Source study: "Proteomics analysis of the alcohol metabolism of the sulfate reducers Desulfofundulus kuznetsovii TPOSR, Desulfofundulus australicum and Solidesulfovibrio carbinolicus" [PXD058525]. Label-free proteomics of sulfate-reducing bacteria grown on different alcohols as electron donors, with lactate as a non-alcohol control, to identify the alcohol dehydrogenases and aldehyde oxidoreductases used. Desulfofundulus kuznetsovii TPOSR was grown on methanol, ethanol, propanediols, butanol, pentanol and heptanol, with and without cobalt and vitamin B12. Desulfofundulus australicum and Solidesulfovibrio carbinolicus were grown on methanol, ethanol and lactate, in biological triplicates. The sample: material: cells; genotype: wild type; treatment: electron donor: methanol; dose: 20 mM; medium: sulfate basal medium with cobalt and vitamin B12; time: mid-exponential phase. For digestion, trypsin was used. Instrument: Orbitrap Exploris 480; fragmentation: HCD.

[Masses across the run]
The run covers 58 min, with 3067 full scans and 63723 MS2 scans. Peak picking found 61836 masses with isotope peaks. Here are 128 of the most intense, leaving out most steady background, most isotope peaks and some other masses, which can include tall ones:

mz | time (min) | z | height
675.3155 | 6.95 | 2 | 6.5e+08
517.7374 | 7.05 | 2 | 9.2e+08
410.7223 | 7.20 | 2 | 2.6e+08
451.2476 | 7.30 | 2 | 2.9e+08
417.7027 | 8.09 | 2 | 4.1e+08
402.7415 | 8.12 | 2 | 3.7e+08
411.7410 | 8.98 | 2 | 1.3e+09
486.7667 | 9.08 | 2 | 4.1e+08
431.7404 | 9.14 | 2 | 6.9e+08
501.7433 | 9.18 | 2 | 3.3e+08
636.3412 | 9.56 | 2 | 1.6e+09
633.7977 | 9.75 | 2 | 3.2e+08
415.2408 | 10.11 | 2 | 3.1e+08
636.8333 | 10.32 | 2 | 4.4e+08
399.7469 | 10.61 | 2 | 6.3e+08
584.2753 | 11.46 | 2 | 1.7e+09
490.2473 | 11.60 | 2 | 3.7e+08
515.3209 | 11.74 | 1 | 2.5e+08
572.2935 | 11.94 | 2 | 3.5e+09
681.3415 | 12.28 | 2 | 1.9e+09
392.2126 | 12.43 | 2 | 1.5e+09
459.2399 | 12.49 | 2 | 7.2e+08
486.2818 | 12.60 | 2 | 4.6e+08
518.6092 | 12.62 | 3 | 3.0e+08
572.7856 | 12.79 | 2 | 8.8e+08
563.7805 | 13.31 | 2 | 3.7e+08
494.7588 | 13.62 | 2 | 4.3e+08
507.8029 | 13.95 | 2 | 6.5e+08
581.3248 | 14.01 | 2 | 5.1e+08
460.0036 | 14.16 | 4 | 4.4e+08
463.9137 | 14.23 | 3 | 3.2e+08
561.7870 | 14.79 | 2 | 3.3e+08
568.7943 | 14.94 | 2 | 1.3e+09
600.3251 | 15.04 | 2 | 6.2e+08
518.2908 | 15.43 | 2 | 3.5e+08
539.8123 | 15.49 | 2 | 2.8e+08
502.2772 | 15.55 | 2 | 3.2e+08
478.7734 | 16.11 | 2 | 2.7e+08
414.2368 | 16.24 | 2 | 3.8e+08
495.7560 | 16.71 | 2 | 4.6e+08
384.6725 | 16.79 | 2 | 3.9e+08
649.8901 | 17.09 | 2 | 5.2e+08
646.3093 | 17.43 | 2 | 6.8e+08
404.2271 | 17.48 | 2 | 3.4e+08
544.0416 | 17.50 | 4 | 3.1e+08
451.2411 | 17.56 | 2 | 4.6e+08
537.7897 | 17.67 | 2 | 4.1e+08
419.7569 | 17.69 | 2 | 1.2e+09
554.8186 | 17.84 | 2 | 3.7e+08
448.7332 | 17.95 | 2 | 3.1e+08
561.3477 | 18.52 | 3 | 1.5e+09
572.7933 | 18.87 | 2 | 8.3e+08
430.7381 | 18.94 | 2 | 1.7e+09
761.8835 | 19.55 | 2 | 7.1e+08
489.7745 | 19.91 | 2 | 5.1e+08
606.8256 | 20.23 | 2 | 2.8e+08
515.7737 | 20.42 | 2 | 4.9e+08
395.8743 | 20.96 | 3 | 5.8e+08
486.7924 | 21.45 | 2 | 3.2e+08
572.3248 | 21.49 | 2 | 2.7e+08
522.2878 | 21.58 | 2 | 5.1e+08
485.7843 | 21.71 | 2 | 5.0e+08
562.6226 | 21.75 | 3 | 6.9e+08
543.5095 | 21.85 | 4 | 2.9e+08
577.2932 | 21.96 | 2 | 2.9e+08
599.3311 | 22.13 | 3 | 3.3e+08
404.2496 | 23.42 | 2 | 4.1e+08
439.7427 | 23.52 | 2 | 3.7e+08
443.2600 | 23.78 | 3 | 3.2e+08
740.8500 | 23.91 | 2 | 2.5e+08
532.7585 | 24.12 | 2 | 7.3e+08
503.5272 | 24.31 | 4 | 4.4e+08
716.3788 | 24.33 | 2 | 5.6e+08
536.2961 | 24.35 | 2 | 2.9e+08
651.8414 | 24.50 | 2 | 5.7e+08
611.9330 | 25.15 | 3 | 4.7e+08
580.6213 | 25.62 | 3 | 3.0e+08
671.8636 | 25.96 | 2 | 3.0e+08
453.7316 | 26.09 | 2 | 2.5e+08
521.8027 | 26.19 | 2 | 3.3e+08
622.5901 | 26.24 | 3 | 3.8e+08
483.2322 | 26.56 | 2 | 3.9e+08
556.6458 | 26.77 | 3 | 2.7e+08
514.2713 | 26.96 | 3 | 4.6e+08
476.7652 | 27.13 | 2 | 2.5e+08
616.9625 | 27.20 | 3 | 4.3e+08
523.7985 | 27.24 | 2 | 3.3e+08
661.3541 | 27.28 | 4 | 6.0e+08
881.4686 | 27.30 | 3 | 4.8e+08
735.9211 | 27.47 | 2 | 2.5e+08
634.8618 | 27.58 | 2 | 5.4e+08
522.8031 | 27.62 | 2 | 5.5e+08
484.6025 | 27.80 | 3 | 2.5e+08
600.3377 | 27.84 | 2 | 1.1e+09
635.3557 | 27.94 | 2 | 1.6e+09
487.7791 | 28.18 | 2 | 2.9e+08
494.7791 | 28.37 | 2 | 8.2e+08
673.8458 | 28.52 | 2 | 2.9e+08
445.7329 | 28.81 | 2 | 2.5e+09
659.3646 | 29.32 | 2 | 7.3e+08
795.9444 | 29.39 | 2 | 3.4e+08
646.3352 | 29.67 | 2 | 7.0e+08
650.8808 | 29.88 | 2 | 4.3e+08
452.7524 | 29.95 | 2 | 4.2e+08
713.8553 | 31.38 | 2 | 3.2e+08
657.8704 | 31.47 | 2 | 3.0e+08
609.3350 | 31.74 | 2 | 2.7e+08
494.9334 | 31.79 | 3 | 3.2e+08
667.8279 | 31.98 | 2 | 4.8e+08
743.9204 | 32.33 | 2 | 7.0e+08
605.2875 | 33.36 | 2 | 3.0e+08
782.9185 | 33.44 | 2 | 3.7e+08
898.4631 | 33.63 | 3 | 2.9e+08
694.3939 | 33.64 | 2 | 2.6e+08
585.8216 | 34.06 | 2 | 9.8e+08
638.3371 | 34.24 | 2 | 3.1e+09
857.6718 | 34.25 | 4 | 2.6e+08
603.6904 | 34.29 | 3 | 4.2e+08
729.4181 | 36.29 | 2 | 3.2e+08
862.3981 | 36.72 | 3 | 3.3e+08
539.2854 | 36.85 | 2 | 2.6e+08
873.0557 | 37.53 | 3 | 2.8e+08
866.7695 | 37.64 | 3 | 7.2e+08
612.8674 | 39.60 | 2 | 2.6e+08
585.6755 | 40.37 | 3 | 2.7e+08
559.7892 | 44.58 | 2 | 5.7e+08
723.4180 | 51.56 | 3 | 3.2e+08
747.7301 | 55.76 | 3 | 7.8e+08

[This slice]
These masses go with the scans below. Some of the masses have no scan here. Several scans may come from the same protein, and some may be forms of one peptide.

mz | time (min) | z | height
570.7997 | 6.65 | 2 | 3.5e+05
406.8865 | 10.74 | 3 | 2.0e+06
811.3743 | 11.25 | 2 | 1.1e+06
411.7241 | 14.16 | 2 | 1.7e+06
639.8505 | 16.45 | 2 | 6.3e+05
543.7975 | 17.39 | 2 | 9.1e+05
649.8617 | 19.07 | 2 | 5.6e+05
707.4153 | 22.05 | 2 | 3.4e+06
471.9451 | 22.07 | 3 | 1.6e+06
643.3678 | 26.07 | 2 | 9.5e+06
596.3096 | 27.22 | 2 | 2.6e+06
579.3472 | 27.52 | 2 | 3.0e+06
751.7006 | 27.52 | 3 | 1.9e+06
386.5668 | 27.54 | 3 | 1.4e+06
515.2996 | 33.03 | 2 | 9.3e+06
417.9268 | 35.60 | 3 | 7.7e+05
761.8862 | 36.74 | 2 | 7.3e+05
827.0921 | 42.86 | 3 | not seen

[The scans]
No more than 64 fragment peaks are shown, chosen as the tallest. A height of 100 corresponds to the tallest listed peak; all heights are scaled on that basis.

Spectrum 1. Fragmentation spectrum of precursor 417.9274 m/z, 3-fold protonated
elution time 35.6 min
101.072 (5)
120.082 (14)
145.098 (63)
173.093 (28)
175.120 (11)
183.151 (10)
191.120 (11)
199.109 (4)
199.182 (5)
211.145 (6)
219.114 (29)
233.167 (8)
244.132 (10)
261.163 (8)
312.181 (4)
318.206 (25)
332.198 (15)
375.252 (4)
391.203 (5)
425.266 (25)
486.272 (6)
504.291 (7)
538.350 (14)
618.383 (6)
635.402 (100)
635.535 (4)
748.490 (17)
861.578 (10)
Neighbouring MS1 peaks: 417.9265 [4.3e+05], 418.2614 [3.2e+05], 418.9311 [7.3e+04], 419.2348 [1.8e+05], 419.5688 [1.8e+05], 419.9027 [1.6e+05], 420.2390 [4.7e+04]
Sequence: TAAFLLPILHR (99%)
Protein: DEAD-box ATP-dependent RNA helicase RhpA (C3Y92_01245, A0A4P6HG71, Solidesulfovibrio carbinolicus)
Annotation:
- imm F, 120.082
- a2, 145.098
- b2, 173.093
- y1, 175.120
- internal LP-CO, 183.151
- internal AF-CO, 191.120
- internal LP, 211.145
- internal AF, 219.114
- b3, 244.132
- y4-NH3²⁺, 261.163
- y2, 312.181
- y5²⁺, 318.206
- internal AFL, 332.198
- b4, 391.203
- y3, 425.266
- b5-H2O, 486.272
- b5, 504.291
- y4, 538.350
- y5-NH3, 618.383
- y5, 635.402
- y6, 748.490
- y7, 861.578

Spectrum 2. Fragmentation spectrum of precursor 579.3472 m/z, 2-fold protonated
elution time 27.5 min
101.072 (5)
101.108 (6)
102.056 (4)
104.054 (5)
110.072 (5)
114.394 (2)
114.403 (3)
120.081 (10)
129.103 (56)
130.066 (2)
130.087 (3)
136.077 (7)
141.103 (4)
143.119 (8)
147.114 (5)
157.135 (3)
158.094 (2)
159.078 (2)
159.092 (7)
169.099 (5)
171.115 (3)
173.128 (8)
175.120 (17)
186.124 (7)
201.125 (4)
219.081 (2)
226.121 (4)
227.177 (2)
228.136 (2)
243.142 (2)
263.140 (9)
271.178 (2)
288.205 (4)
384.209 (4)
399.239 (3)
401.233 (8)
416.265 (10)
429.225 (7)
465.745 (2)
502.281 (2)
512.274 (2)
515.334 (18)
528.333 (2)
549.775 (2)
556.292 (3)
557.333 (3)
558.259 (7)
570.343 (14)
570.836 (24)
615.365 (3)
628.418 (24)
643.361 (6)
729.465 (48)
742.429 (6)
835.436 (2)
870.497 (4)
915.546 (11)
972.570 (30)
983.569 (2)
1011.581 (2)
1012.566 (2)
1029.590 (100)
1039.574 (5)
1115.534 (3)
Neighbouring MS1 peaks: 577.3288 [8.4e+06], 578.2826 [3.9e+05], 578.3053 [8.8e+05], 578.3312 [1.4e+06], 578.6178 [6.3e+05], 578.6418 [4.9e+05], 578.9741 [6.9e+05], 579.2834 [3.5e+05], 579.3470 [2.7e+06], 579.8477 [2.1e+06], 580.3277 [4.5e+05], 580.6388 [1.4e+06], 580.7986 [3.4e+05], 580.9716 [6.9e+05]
Sequence: KGGWTLVQLR (99%)
Protein: Uncharacterized protein (C3Y92_02085, A0A4P6HH62, Solidesulfovibrio carbinolicus)
Annotation:
- imm Q, 101.072
- a1, 101.108
- y1-NH3, 158.094
- imm W, 159.092
- b2-NH3, 169.099
- y1, 175.120
- b2, 186.124
- b3-NH3, 226.121
- internal VQ, 228.136
- y2-NH3, 271.178
- y2, 288.205
- y3-NH3, 399.239
- a4, 401.233
- y3, 416.265
- b4, 429.225
- y4, 515.334
- precursor-H2O²⁺, 570.343
- precursor-NH3²⁺, 570.836
- a6, 615.365
- y5, 628.418
- b6, 643.361
- y6, 729.465
- b7, 742.429
- b8, 870.497
- y7, 915.546
- y8, 972.570
- b9, 983.569
- y9-H2O, 1011.581
- y9-NH3, 1012.566
- y9, 1029.590

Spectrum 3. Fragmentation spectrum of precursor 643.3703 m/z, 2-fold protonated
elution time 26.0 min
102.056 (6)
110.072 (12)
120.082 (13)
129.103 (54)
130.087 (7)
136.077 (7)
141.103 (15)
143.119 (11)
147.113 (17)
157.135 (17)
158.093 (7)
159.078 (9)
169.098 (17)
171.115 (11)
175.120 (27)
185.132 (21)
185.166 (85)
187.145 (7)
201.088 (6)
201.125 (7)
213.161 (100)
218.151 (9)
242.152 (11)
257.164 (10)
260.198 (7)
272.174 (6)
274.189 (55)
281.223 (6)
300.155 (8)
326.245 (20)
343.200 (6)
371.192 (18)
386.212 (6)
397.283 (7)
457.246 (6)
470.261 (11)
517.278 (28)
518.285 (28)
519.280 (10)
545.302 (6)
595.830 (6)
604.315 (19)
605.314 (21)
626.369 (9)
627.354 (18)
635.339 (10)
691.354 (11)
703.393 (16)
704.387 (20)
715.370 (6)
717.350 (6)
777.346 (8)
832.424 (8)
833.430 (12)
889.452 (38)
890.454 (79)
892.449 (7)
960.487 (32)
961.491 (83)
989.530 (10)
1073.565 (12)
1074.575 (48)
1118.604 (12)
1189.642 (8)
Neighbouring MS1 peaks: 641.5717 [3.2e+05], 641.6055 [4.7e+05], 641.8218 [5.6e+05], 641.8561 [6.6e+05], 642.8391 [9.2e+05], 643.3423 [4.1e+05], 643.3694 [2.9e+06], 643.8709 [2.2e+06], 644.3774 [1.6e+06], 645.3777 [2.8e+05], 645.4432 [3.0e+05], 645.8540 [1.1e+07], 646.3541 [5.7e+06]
Sequence: LVIAGEVSPMAAK (99%)
Protein: Uncharacterized protein (C3Y92_02085, A0A4P6HH62, Solidesulfovibrio carbinolicus)
Annotation:
- imm E, 102.056
- y1-H2O, 129.103
- y1-NH3, 130.087
- y1, 147.113
- a2, 185.166
- y2-NH3, 201.125
- b2, 213.161
- y2, 218.151
- internal IAG, 242.152
- b3, 326.245
- internal IAGE, 371.192
- b4, 397.283
- y5, 517.278
- y6, 604.315
- y7, 703.393
- y8, 832.424
- y9, 889.452
- y10, 960.487
- y11, 1073.565

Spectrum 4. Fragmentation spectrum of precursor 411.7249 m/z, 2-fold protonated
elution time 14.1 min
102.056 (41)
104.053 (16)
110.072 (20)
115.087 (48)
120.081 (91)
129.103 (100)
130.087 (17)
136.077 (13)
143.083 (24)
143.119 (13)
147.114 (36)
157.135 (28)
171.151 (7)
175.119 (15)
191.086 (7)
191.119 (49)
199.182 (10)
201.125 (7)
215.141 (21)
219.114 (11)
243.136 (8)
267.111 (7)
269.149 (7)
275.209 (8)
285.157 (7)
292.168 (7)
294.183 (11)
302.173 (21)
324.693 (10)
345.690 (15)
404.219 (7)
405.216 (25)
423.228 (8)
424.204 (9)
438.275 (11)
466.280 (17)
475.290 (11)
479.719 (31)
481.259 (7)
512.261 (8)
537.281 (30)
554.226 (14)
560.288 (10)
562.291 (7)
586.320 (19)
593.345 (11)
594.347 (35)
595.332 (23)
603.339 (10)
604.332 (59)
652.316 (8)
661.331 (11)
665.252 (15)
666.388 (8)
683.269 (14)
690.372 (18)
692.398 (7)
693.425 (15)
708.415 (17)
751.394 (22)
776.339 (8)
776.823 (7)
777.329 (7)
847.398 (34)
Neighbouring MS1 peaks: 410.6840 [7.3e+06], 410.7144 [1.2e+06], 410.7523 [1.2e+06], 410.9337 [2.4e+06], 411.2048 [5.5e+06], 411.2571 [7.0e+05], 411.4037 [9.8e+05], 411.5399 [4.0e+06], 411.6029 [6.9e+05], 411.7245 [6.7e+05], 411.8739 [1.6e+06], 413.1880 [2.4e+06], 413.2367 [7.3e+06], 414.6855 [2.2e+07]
Sequence: AFEQSIK (95%)
Protein: Probable membrane transporter protein (SAMN02745219_00146, A0A1M6AHI6, Desulfofundulus thermosubterraneus)
Annotation:
- imm E, 102.056
- imm F, 120.081
- y1-H2O, 129.103
- y1-NH3, 130.087
- y1, 147.114
- a2, 191.119
- b2, 219.114
- y4, 475.290
- y5-H2O, 586.320
- y5, 604.332
Likely also present: AAIEGETHEFK (3+, m/z 411.21): b2 143.083, y2 294.183, y3 423.228, y4 560.288, y5 661.331, y7 847.398

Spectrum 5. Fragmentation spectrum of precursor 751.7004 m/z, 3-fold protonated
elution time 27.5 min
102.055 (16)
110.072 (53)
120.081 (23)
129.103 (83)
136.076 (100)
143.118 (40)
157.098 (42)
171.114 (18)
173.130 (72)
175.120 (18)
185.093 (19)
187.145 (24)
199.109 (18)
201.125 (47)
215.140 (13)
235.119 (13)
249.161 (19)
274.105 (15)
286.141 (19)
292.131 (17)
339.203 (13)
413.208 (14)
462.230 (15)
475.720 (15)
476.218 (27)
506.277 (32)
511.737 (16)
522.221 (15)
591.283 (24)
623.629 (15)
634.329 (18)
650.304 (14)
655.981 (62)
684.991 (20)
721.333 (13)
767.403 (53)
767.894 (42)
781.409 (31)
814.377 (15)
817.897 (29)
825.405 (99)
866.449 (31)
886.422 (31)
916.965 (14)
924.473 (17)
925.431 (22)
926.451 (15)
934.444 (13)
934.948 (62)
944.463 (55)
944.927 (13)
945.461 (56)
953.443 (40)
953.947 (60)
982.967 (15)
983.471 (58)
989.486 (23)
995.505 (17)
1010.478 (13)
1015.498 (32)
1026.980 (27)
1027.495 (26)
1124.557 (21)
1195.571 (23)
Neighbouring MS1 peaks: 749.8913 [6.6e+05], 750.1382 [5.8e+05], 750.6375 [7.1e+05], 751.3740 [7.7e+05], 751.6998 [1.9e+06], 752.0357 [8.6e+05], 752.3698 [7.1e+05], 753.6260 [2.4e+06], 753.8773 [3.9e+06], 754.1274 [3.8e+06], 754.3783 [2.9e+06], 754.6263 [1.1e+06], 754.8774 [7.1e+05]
Sequence: AGYETPTPIQAEAVPHVMEGR (90%)
Protein: DEAD-box ATP-dependent RNA helicase RhpA (C3Y92_01245, A0A4P6HG71, Solidesulfovibrio carbinolicus)
Annotation:
- imm E, 102.055
- imm H, 110.072
- imm Y, 136.076
- y1, 175.120
- b3, 292.131
- internal PIQ, 339.203
- y7²⁺, 413.208
- b5, 522.221
- y5, 591.283
- y14²⁺, 767.403
- y7, 825.405
- y16²⁺, 866.449
- y17²⁺, 916.965
- y8, 924.473
- y9, 995.505
- y10, 1124.557
- y11, 1195.571

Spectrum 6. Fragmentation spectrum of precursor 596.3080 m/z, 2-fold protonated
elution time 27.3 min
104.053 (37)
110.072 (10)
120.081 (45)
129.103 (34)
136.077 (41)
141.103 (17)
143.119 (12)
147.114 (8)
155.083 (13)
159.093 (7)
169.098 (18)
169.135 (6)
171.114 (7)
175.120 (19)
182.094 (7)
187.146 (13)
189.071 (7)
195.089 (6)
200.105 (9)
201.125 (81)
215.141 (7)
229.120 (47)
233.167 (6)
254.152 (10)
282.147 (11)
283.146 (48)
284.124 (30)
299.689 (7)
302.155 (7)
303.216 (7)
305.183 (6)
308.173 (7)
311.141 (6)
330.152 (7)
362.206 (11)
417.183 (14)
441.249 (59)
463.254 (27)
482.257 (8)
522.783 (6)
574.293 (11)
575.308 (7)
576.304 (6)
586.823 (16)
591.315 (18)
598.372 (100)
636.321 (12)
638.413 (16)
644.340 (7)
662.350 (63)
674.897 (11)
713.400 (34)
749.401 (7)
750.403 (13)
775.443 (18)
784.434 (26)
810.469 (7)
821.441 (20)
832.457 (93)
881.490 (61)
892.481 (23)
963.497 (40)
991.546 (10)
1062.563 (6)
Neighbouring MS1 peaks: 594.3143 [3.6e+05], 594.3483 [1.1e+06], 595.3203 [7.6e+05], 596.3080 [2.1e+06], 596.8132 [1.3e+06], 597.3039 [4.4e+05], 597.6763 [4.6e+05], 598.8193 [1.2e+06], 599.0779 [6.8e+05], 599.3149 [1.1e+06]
Sequence: DLMGLAQTGTGK (99%)
Protein: DEAD-box ATP-dependent RNA helicase RhpA (C3Y92_01245, A0A4P6HG71, Solidesulfovibrio carbinolicus)
Annotation:
- imm M, 104.053
- y1-H2O, 129.103
- y1, 147.114
- a2, 201.125
- b2, 229.120
- internal LMG, 302.155
- y3, 305.183
- y4, 362.206
- b4, 417.183
- y5, 463.254
- y10²⁺, 482.257
- y6-NH3, 574.293
- y6, 591.315
- y7-H2O, 644.340
- y7, 662.350
- y8, 775.443
- y9, 832.457
- y10, 963.497

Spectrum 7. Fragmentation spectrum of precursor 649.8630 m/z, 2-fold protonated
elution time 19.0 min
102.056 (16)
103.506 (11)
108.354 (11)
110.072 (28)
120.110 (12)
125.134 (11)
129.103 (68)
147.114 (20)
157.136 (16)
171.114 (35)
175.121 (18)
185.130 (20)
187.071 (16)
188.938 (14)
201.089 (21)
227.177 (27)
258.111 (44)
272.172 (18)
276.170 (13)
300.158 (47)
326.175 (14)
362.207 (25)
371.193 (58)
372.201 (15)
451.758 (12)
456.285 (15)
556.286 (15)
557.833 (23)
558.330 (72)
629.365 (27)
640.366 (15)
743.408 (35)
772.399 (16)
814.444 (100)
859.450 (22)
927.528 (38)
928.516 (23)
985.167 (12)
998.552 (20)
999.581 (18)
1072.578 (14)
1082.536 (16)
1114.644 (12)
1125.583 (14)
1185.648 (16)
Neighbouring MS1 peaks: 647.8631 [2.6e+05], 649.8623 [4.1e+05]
Sequence: LGEAIANAPVGTGK with an M+1 precursor (99%)
Protein: a variant or close relative of Probable membrane transporter protein (SAMN02745219_00146, A0A1M6AHI6, Desulfofundulus thermosubterraneus)
Annotation:
- imm E, 102.056
- y1-H2O, 129.103
- y1, 147.114
- internal AI-CO, 157.136
- b2, 171.114
- internal AI, 185.130
- internal GE, 187.071
- internal EA, 201.089
- internal GEA, 258.111
- b3, 300.158
- y4, 362.207
- b4, 371.193
- y8²⁺, 372.201
- y6, 558.330
- y7, 629.365
- precursor-H2O²⁺, 640.366
- y8, 743.408
- y9, 814.444
- y10, 927.528
- y11, 998.552

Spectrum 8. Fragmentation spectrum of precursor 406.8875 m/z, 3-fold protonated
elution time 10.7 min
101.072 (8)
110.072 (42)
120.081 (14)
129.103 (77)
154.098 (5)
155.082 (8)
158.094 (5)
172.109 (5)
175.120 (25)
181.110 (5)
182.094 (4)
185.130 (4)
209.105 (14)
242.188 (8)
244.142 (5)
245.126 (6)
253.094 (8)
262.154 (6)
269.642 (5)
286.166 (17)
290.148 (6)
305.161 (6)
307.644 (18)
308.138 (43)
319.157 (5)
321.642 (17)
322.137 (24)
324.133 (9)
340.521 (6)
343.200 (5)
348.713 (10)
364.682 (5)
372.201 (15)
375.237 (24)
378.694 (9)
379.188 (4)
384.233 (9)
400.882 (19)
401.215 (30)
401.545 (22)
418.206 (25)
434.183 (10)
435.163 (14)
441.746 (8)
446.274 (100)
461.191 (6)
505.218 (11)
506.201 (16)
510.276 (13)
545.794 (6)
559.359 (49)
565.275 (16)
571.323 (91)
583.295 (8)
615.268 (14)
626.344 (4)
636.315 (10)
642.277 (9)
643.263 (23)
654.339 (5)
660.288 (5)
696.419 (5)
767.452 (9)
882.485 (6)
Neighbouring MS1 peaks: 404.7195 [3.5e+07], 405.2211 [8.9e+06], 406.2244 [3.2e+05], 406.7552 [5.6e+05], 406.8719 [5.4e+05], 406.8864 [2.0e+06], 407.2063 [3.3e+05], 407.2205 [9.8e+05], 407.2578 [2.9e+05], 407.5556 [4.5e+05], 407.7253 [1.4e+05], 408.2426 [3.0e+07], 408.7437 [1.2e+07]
Sequence: QAHDAHIALSR (99%)
Protein: Protease (C3Y92_07610, A0A4P6HJ38, Solidesulfovibrio carbinolicus)
Annotation:
- a1, 101.072
- imm H, 110.072
- y1-NH3, 158.094
- a2, 172.109
- y1, 175.120
- internal AH-CO, 181.110
- b2-H2O, 182.094
- internal IA, 185.130
- internal AH, 209.105
- y2-H2O, 244.142
- y2-NH3, 245.126
- internal HD, 253.094
- y2, 262.154
- b6-H2O²⁺, 321.642
- b6-NH3²⁺, 322.137
- internal AHD, 324.133
- y9³⁺, 340.521
- y6²⁺, 348.713
- y3, 375.237
- y7²⁺, 384.233
- precursor-H2O³⁺, 400.882
- b4-H2O, 434.183
- b4-NH3, 435.163
- y8²⁺, 441.746
- y4, 446.274
- internal HDAH, 461.191
- b5-H2O, 505.218
- b5-NH3, 506.201
- y9²⁺, 510.276
- y10²⁺, 545.794
- y5, 559.359
- b6-H2O, 642.277
- b6-NH3, 643.263
- b6, 660.288
- y6, 696.419
- y7, 767.452
- y8, 882.485
Likely also present: SRQPNAFQDR (3+, m/z 406.87): y2 290.148, b3 372.201, y3 418.206, y4 565.275, b5 583.295, y5 636.315, b6 654.339

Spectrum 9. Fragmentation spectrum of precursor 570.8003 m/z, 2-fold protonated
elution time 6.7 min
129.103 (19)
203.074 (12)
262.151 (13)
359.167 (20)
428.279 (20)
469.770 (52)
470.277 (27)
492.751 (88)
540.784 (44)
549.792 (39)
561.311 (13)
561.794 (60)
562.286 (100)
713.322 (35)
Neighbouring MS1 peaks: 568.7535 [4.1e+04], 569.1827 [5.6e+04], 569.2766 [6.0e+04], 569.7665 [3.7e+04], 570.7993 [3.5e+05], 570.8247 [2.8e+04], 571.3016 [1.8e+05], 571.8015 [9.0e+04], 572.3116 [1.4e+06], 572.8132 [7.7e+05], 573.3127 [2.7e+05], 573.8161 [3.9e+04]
Sequence: SDRPAADRPR (75%); alternatively another sequence or form (25%)
Protein: DEAD-box ATP-dependent RNA helicase RhpA (C3Y92_01245, A0A4P6HG71, Solidesulfovibrio carbinolicus), if the peptide is right
Annotation:
- b3, 359.167
- y3, 428.279
- y8²⁺, 469.770
- precursor-H2O²⁺, 561.794
- precursor-NH3²⁺, 562.286
- b7, 713.322

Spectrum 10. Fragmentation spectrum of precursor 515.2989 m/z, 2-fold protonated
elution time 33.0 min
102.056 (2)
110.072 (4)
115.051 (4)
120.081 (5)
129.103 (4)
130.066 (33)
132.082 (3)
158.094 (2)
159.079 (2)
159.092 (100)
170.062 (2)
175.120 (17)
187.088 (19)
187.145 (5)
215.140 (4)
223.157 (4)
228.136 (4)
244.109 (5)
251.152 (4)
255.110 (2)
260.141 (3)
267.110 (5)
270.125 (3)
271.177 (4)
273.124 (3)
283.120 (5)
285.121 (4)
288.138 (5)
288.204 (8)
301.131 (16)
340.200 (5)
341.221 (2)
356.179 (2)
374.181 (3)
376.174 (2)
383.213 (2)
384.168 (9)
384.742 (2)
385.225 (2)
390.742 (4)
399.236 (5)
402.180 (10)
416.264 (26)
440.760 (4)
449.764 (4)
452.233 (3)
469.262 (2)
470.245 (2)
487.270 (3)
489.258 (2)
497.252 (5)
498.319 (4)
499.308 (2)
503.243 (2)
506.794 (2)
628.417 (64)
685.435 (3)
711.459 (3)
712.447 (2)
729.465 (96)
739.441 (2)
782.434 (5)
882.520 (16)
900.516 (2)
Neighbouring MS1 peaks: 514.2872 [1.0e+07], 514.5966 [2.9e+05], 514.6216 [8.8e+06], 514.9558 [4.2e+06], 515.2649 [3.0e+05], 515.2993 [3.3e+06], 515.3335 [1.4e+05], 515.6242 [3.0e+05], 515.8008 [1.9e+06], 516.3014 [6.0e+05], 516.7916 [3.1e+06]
Compared with scan 2, this peptide measures about 128.10 Da lighter. Recurring here: that scan's y1, y2, y3, y5 and y6. Moved by the same mass: that scan's b4 to 301.131 (b3 here).
Sequence: GGWTLVQLR (99%)
Protein: Uncharacterized protein (C3Y92_02085, A0A4P6HH62, Solidesulfovibrio carbinolicus)
Annotation:
- b2, 115.051
- y1-NH3, 158.094
- imm W, 159.092
- y1, 175.120
- internal TL-CO, 187.145
- internal TL, 215.140
- internal VQ, 228.136
- internal GW, 244.109
- internal WT-CO, 260.141
- internal WT-H2O, 270.125
- y2-NH3, 271.177
- b3-H2O, 283.120
- internal WT, 288.138
- y2, 288.204
- b3, 301.131
- internal LVQ, 341.221
- b4-H2O, 384.168
- y3-NH3, 399.236
- b4, 402.180
- y3, 416.264
- y7-NH3²⁺, 449.764
- b5-H2O, 497.252
- y5, 628.417
- y6-H2O, 711.459
- y6, 729.465

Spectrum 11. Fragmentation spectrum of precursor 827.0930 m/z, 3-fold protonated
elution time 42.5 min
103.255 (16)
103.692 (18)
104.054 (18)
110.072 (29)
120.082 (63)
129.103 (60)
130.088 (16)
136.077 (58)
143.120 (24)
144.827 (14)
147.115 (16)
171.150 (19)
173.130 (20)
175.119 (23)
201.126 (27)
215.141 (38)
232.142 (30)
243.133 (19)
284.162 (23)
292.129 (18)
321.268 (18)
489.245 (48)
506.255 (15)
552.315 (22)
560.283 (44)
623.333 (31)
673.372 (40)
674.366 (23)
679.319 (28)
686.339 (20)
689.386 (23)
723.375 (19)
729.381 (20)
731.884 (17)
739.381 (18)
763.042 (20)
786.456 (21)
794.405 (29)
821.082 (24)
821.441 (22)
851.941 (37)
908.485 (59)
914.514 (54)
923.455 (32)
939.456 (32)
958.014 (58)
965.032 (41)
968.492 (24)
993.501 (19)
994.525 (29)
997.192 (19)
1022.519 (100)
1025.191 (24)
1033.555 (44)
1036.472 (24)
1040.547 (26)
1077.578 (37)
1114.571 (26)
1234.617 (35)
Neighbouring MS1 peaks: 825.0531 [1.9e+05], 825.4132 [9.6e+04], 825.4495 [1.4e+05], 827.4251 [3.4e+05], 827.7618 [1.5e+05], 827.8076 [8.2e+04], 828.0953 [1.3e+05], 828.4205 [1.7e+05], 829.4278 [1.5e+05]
Sequence: MRYEVPFVPDPAYGALLAGAADR (99%)
Protein: Protease (C3Y92_07610, A0A4P6HJ38, Solidesulfovibrio carbinolicus)
Annotation:
- imm M, 104.054
- imm F, 120.082
- imm Y, 136.077
- y1, 175.119
- y5, 489.245
- y6, 560.283
- y13²⁺, 623.333
- y7, 673.372
- b5, 679.319
- y15²⁺, 729.381
- y8, 786.456
- precursor-H2O³⁺, 821.082
- y10, 914.514
- b7, 923.455
- a8, 994.525
- b8, 1022.519
- y11, 1077.578
- b10, 1234.617

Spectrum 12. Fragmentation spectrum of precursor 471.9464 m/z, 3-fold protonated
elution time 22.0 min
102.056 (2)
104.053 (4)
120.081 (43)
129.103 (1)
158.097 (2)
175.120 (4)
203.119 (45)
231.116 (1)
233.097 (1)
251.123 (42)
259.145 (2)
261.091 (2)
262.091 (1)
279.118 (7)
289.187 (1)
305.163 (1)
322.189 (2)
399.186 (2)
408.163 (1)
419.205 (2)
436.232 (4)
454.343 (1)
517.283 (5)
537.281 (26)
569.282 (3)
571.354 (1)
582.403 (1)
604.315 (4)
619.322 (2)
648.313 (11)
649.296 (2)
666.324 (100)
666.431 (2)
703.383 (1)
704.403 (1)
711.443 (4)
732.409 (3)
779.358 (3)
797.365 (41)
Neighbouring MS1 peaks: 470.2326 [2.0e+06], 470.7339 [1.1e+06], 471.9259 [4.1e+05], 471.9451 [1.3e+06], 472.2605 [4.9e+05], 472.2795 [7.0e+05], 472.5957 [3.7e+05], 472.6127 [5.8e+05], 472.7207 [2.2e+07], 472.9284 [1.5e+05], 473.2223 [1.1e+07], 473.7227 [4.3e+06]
Compared with scan 3, this peptide measures about 128.09 Da heavier. Shared peaks include scan 3's y5, y6 and y7. Moved by the same mass: scan 3's b3 to 454.343 (b4 here).
Sequence: KLVIAGEVSPMAAK (90%)
Protein: Uncharacterized protein (C3Y92_02085, A0A4P6HH62, Solidesulfovibrio carbinolicus)
Annotation:
- imm E, 102.056
- imm M, 104.053
- y1-H2O, 129.103
- y5²⁺, 259.145
- y3, 289.187
- b4, 454.343
- y5, 517.283
- b6, 582.403
- y6, 604.315
- y7, 703.383
- b7, 711.443
Likely also present: FMETNFR (2+, m/z 472.72): y1 175.120, b2 279.118, y2 322.189, b3 408.163, y3 436.232, y4 537.281, y5 666.324, y6 797.365

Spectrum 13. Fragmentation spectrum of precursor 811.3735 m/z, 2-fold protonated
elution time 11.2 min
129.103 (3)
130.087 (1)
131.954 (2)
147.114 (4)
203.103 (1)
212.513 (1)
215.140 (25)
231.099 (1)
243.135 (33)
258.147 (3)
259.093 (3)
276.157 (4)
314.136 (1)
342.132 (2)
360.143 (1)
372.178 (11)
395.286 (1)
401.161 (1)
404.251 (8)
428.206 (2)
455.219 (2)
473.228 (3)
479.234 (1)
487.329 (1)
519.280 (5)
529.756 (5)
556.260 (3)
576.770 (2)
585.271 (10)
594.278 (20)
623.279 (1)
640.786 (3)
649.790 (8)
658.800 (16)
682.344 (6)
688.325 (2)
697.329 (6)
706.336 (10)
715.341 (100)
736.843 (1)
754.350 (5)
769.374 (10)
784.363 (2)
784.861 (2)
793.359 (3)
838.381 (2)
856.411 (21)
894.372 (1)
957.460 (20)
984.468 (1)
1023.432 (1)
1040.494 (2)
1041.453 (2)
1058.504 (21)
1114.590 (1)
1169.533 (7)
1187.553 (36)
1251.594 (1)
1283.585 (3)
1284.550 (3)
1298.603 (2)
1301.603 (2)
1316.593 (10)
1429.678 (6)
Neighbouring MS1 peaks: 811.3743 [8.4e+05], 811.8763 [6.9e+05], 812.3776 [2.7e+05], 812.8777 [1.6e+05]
Sequence: unknown

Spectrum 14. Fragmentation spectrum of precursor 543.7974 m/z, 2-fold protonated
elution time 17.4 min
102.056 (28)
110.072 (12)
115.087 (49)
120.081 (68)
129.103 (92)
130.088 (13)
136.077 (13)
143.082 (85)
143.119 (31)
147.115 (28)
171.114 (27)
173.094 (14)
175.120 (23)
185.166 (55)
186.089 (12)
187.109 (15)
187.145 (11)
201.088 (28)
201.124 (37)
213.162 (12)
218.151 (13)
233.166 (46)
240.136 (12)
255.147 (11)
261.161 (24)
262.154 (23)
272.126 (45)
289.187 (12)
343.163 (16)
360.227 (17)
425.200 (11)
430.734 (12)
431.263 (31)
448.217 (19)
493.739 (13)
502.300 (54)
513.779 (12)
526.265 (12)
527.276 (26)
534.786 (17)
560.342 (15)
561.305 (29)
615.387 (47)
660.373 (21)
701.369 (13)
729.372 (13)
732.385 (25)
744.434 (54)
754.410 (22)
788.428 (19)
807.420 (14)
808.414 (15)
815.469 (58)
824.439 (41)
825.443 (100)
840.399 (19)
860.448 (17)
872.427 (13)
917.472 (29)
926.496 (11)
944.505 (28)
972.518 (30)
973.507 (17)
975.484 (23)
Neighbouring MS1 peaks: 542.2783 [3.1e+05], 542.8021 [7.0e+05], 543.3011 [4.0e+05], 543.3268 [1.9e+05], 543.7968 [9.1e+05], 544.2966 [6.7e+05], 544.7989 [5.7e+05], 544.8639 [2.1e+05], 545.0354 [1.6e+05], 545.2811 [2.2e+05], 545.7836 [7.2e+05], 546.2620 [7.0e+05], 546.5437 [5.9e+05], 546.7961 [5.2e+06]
Sequence: AAEAELAAAAAK (99%)
Protein: DNA-protecting protein DprA (dprA, A0A4P6HL29, Solidesulfovibrio carbinolicus)
Annotation:
- imm E, 102.056
- a2, 115.087
- y1-H2O, 129.103
- y1-NH3, 130.088
- b2, 143.082
- y1, 147.115
- y2-NH3, 201.124
- y2, 218.151
- b3, 272.126
- y3, 289.187
- b4, 343.163
- y4, 360.227
- y5, 431.263
- y6, 502.300
- precursor-H2O²⁺, 534.786
- y7, 615.387
- y8, 744.434
- y9, 815.469
- y10-H2O, 926.496
- y10, 944.505

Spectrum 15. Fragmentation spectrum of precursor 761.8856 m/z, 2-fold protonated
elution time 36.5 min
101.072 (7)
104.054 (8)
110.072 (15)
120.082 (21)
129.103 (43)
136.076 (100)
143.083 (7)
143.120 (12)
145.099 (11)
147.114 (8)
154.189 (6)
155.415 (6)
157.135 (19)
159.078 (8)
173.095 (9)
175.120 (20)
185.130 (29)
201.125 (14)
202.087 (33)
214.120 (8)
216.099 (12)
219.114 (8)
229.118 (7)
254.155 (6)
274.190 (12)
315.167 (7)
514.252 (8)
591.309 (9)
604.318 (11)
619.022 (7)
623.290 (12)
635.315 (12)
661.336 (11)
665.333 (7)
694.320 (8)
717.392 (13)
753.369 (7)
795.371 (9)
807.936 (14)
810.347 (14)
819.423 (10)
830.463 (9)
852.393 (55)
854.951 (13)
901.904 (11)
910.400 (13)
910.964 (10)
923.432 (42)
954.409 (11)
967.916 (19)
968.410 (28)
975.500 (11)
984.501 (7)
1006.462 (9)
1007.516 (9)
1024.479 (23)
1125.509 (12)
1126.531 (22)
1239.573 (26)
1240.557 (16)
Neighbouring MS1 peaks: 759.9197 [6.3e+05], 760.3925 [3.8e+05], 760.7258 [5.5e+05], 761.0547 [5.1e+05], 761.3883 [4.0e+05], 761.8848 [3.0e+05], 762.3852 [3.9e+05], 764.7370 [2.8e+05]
Sequence: unassigned

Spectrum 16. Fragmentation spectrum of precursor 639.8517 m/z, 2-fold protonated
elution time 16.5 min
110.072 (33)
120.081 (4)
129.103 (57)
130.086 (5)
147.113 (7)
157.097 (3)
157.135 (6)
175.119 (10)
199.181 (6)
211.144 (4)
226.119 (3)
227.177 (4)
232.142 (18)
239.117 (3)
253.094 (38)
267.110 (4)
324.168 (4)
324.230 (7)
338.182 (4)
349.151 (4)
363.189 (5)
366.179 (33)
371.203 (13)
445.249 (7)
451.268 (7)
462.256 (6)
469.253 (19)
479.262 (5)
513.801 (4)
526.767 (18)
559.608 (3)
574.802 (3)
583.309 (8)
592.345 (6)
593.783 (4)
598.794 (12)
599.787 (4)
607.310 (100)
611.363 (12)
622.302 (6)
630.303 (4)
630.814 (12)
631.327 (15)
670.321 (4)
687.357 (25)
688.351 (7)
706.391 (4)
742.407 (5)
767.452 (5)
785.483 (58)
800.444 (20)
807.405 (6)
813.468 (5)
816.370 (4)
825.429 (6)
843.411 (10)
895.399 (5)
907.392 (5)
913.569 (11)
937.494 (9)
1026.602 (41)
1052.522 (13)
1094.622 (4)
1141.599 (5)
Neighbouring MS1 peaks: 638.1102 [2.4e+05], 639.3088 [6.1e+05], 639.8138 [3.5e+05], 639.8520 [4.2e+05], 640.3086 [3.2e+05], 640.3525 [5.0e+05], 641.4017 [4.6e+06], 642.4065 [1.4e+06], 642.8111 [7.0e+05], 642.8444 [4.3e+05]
Sequence: LLDHLNQGNVR (99%)
Protein: DEAD-box ATP-dependent RNA helicase RhpA (C3Y92_01245, A0A4P6HG71, Solidesulfovibrio carbinolicus)
Annotation:
- imm H, 110.072
- y1, 175.119
- a2, 199.181
- b2, 227.177
- internal LDH, 366.179
- y3-NH3, 371.203
- y4, 445.249
- a4, 451.268
- y8²⁺, 469.253
- b4, 479.262
- y9²⁺, 526.767
- y10-NH3²⁺, 574.802
- y10²⁺, 583.309
- b5, 592.345
- precursor-NH3²⁺, 631.327
- y6-NH3, 670.321
- y6, 687.357
- b6, 706.391
- y7, 800.444
- y8, 937.494
- y9, 1052.522

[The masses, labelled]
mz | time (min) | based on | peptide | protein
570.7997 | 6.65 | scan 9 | SDRPAADRPR (uncertain) | DEAD-box ATP-dependent RNA helicase RhpA (A0A4P6HG71), if the peptide is right
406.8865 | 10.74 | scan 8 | QAHDAHIALSR | Protease (A0A4P6HJ38)
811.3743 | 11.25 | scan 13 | unknown | -
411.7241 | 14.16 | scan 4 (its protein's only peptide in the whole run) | AFEQSIK | Probable membrane transporter protein (A0A1M6AHI6) (rests on one peptide)
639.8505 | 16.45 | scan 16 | LLDHLNQGNVR | DEAD-box ATP-dependent RNA helicase RhpA (A0A4P6HG71)
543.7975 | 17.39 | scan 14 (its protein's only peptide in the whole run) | AAEAELAAAAAK | dprA (rests on one peptide)
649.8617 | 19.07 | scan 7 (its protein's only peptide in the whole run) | LGEAIANAPVGTGK with an M+1 precursor | a variant or close relative of Probable membrane transporter protein (A0A1M6AHI6) (rests on one peptide)
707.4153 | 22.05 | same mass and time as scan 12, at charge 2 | KLVIAGEVSPMAAK | Uncharacterized protein (A0A4P6HH62)
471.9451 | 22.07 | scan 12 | KLVIAGEVSPMAAK | Uncharacterized protein (A0A4P6HH62)
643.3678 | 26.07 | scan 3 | LVIAGEVSPMAAK | Uncharacterized protein (A0A4P6HH62)
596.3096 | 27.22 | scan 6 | DLMGLAQTGTGK | DEAD-box ATP-dependent RNA helicase RhpA (A0A4P6HG71)
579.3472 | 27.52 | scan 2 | KGGWTLVQLR | Uncharacterized protein (A0A4P6HH62)
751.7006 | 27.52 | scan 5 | AGYETPTPIQAEAVPHVMEGR | DEAD-box ATP-dependent RNA helicase RhpA (A0A4P6HG71)
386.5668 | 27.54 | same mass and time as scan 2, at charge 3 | KGGWTLVQLR | Uncharacterized protein (A0A4P6HH62)
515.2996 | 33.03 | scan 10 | GGWTLVQLR | Uncharacterized protein (A0A4P6HH62)
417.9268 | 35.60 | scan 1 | TAAFLLPILHR | DEAD-box ATP-dependent RNA helicase RhpA (A0A4P6HG71)
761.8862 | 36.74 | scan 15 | unknown | -
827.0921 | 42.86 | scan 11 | MRYEVPFVPDPAYGALLAGAADR | Protease (A0A4P6HJ38)

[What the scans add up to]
- Scans 1, 5, 6 and 16: 4 peptides of DEAD-box ATP-dependent RNA helicase RhpA (C3Y92_01245, A0A4P6HG71, Solidesulfovibrio carbinolicus). These scans cover residues 19-62 and 133-143 of its 496 residues. Scan 9 may belong here too.
- Scans 2, 3, 10 and 12: 4 peptides of Uncharacterized protein (C3Y92_02085, A0A4P6HH62, Solidesulfovibrio carbinolicus). These scans cover residues 395-408 and 412-421 of its 428 residues.
- Scans 4 and 7: 2 peptides of Probable membrane transporter protein (SAMN02745219_00146, A0A1M6AHI6, Desulfofundulus thermosubterraneus) or of its close relatives.
- Scans 8 and 11: 2 peptides of Protease (C3Y92_07610, A0A4P6HJ38, Solidesulfovibrio carbinolicus). These scans cover residues 1-23 and 202-212 of its 351 residues.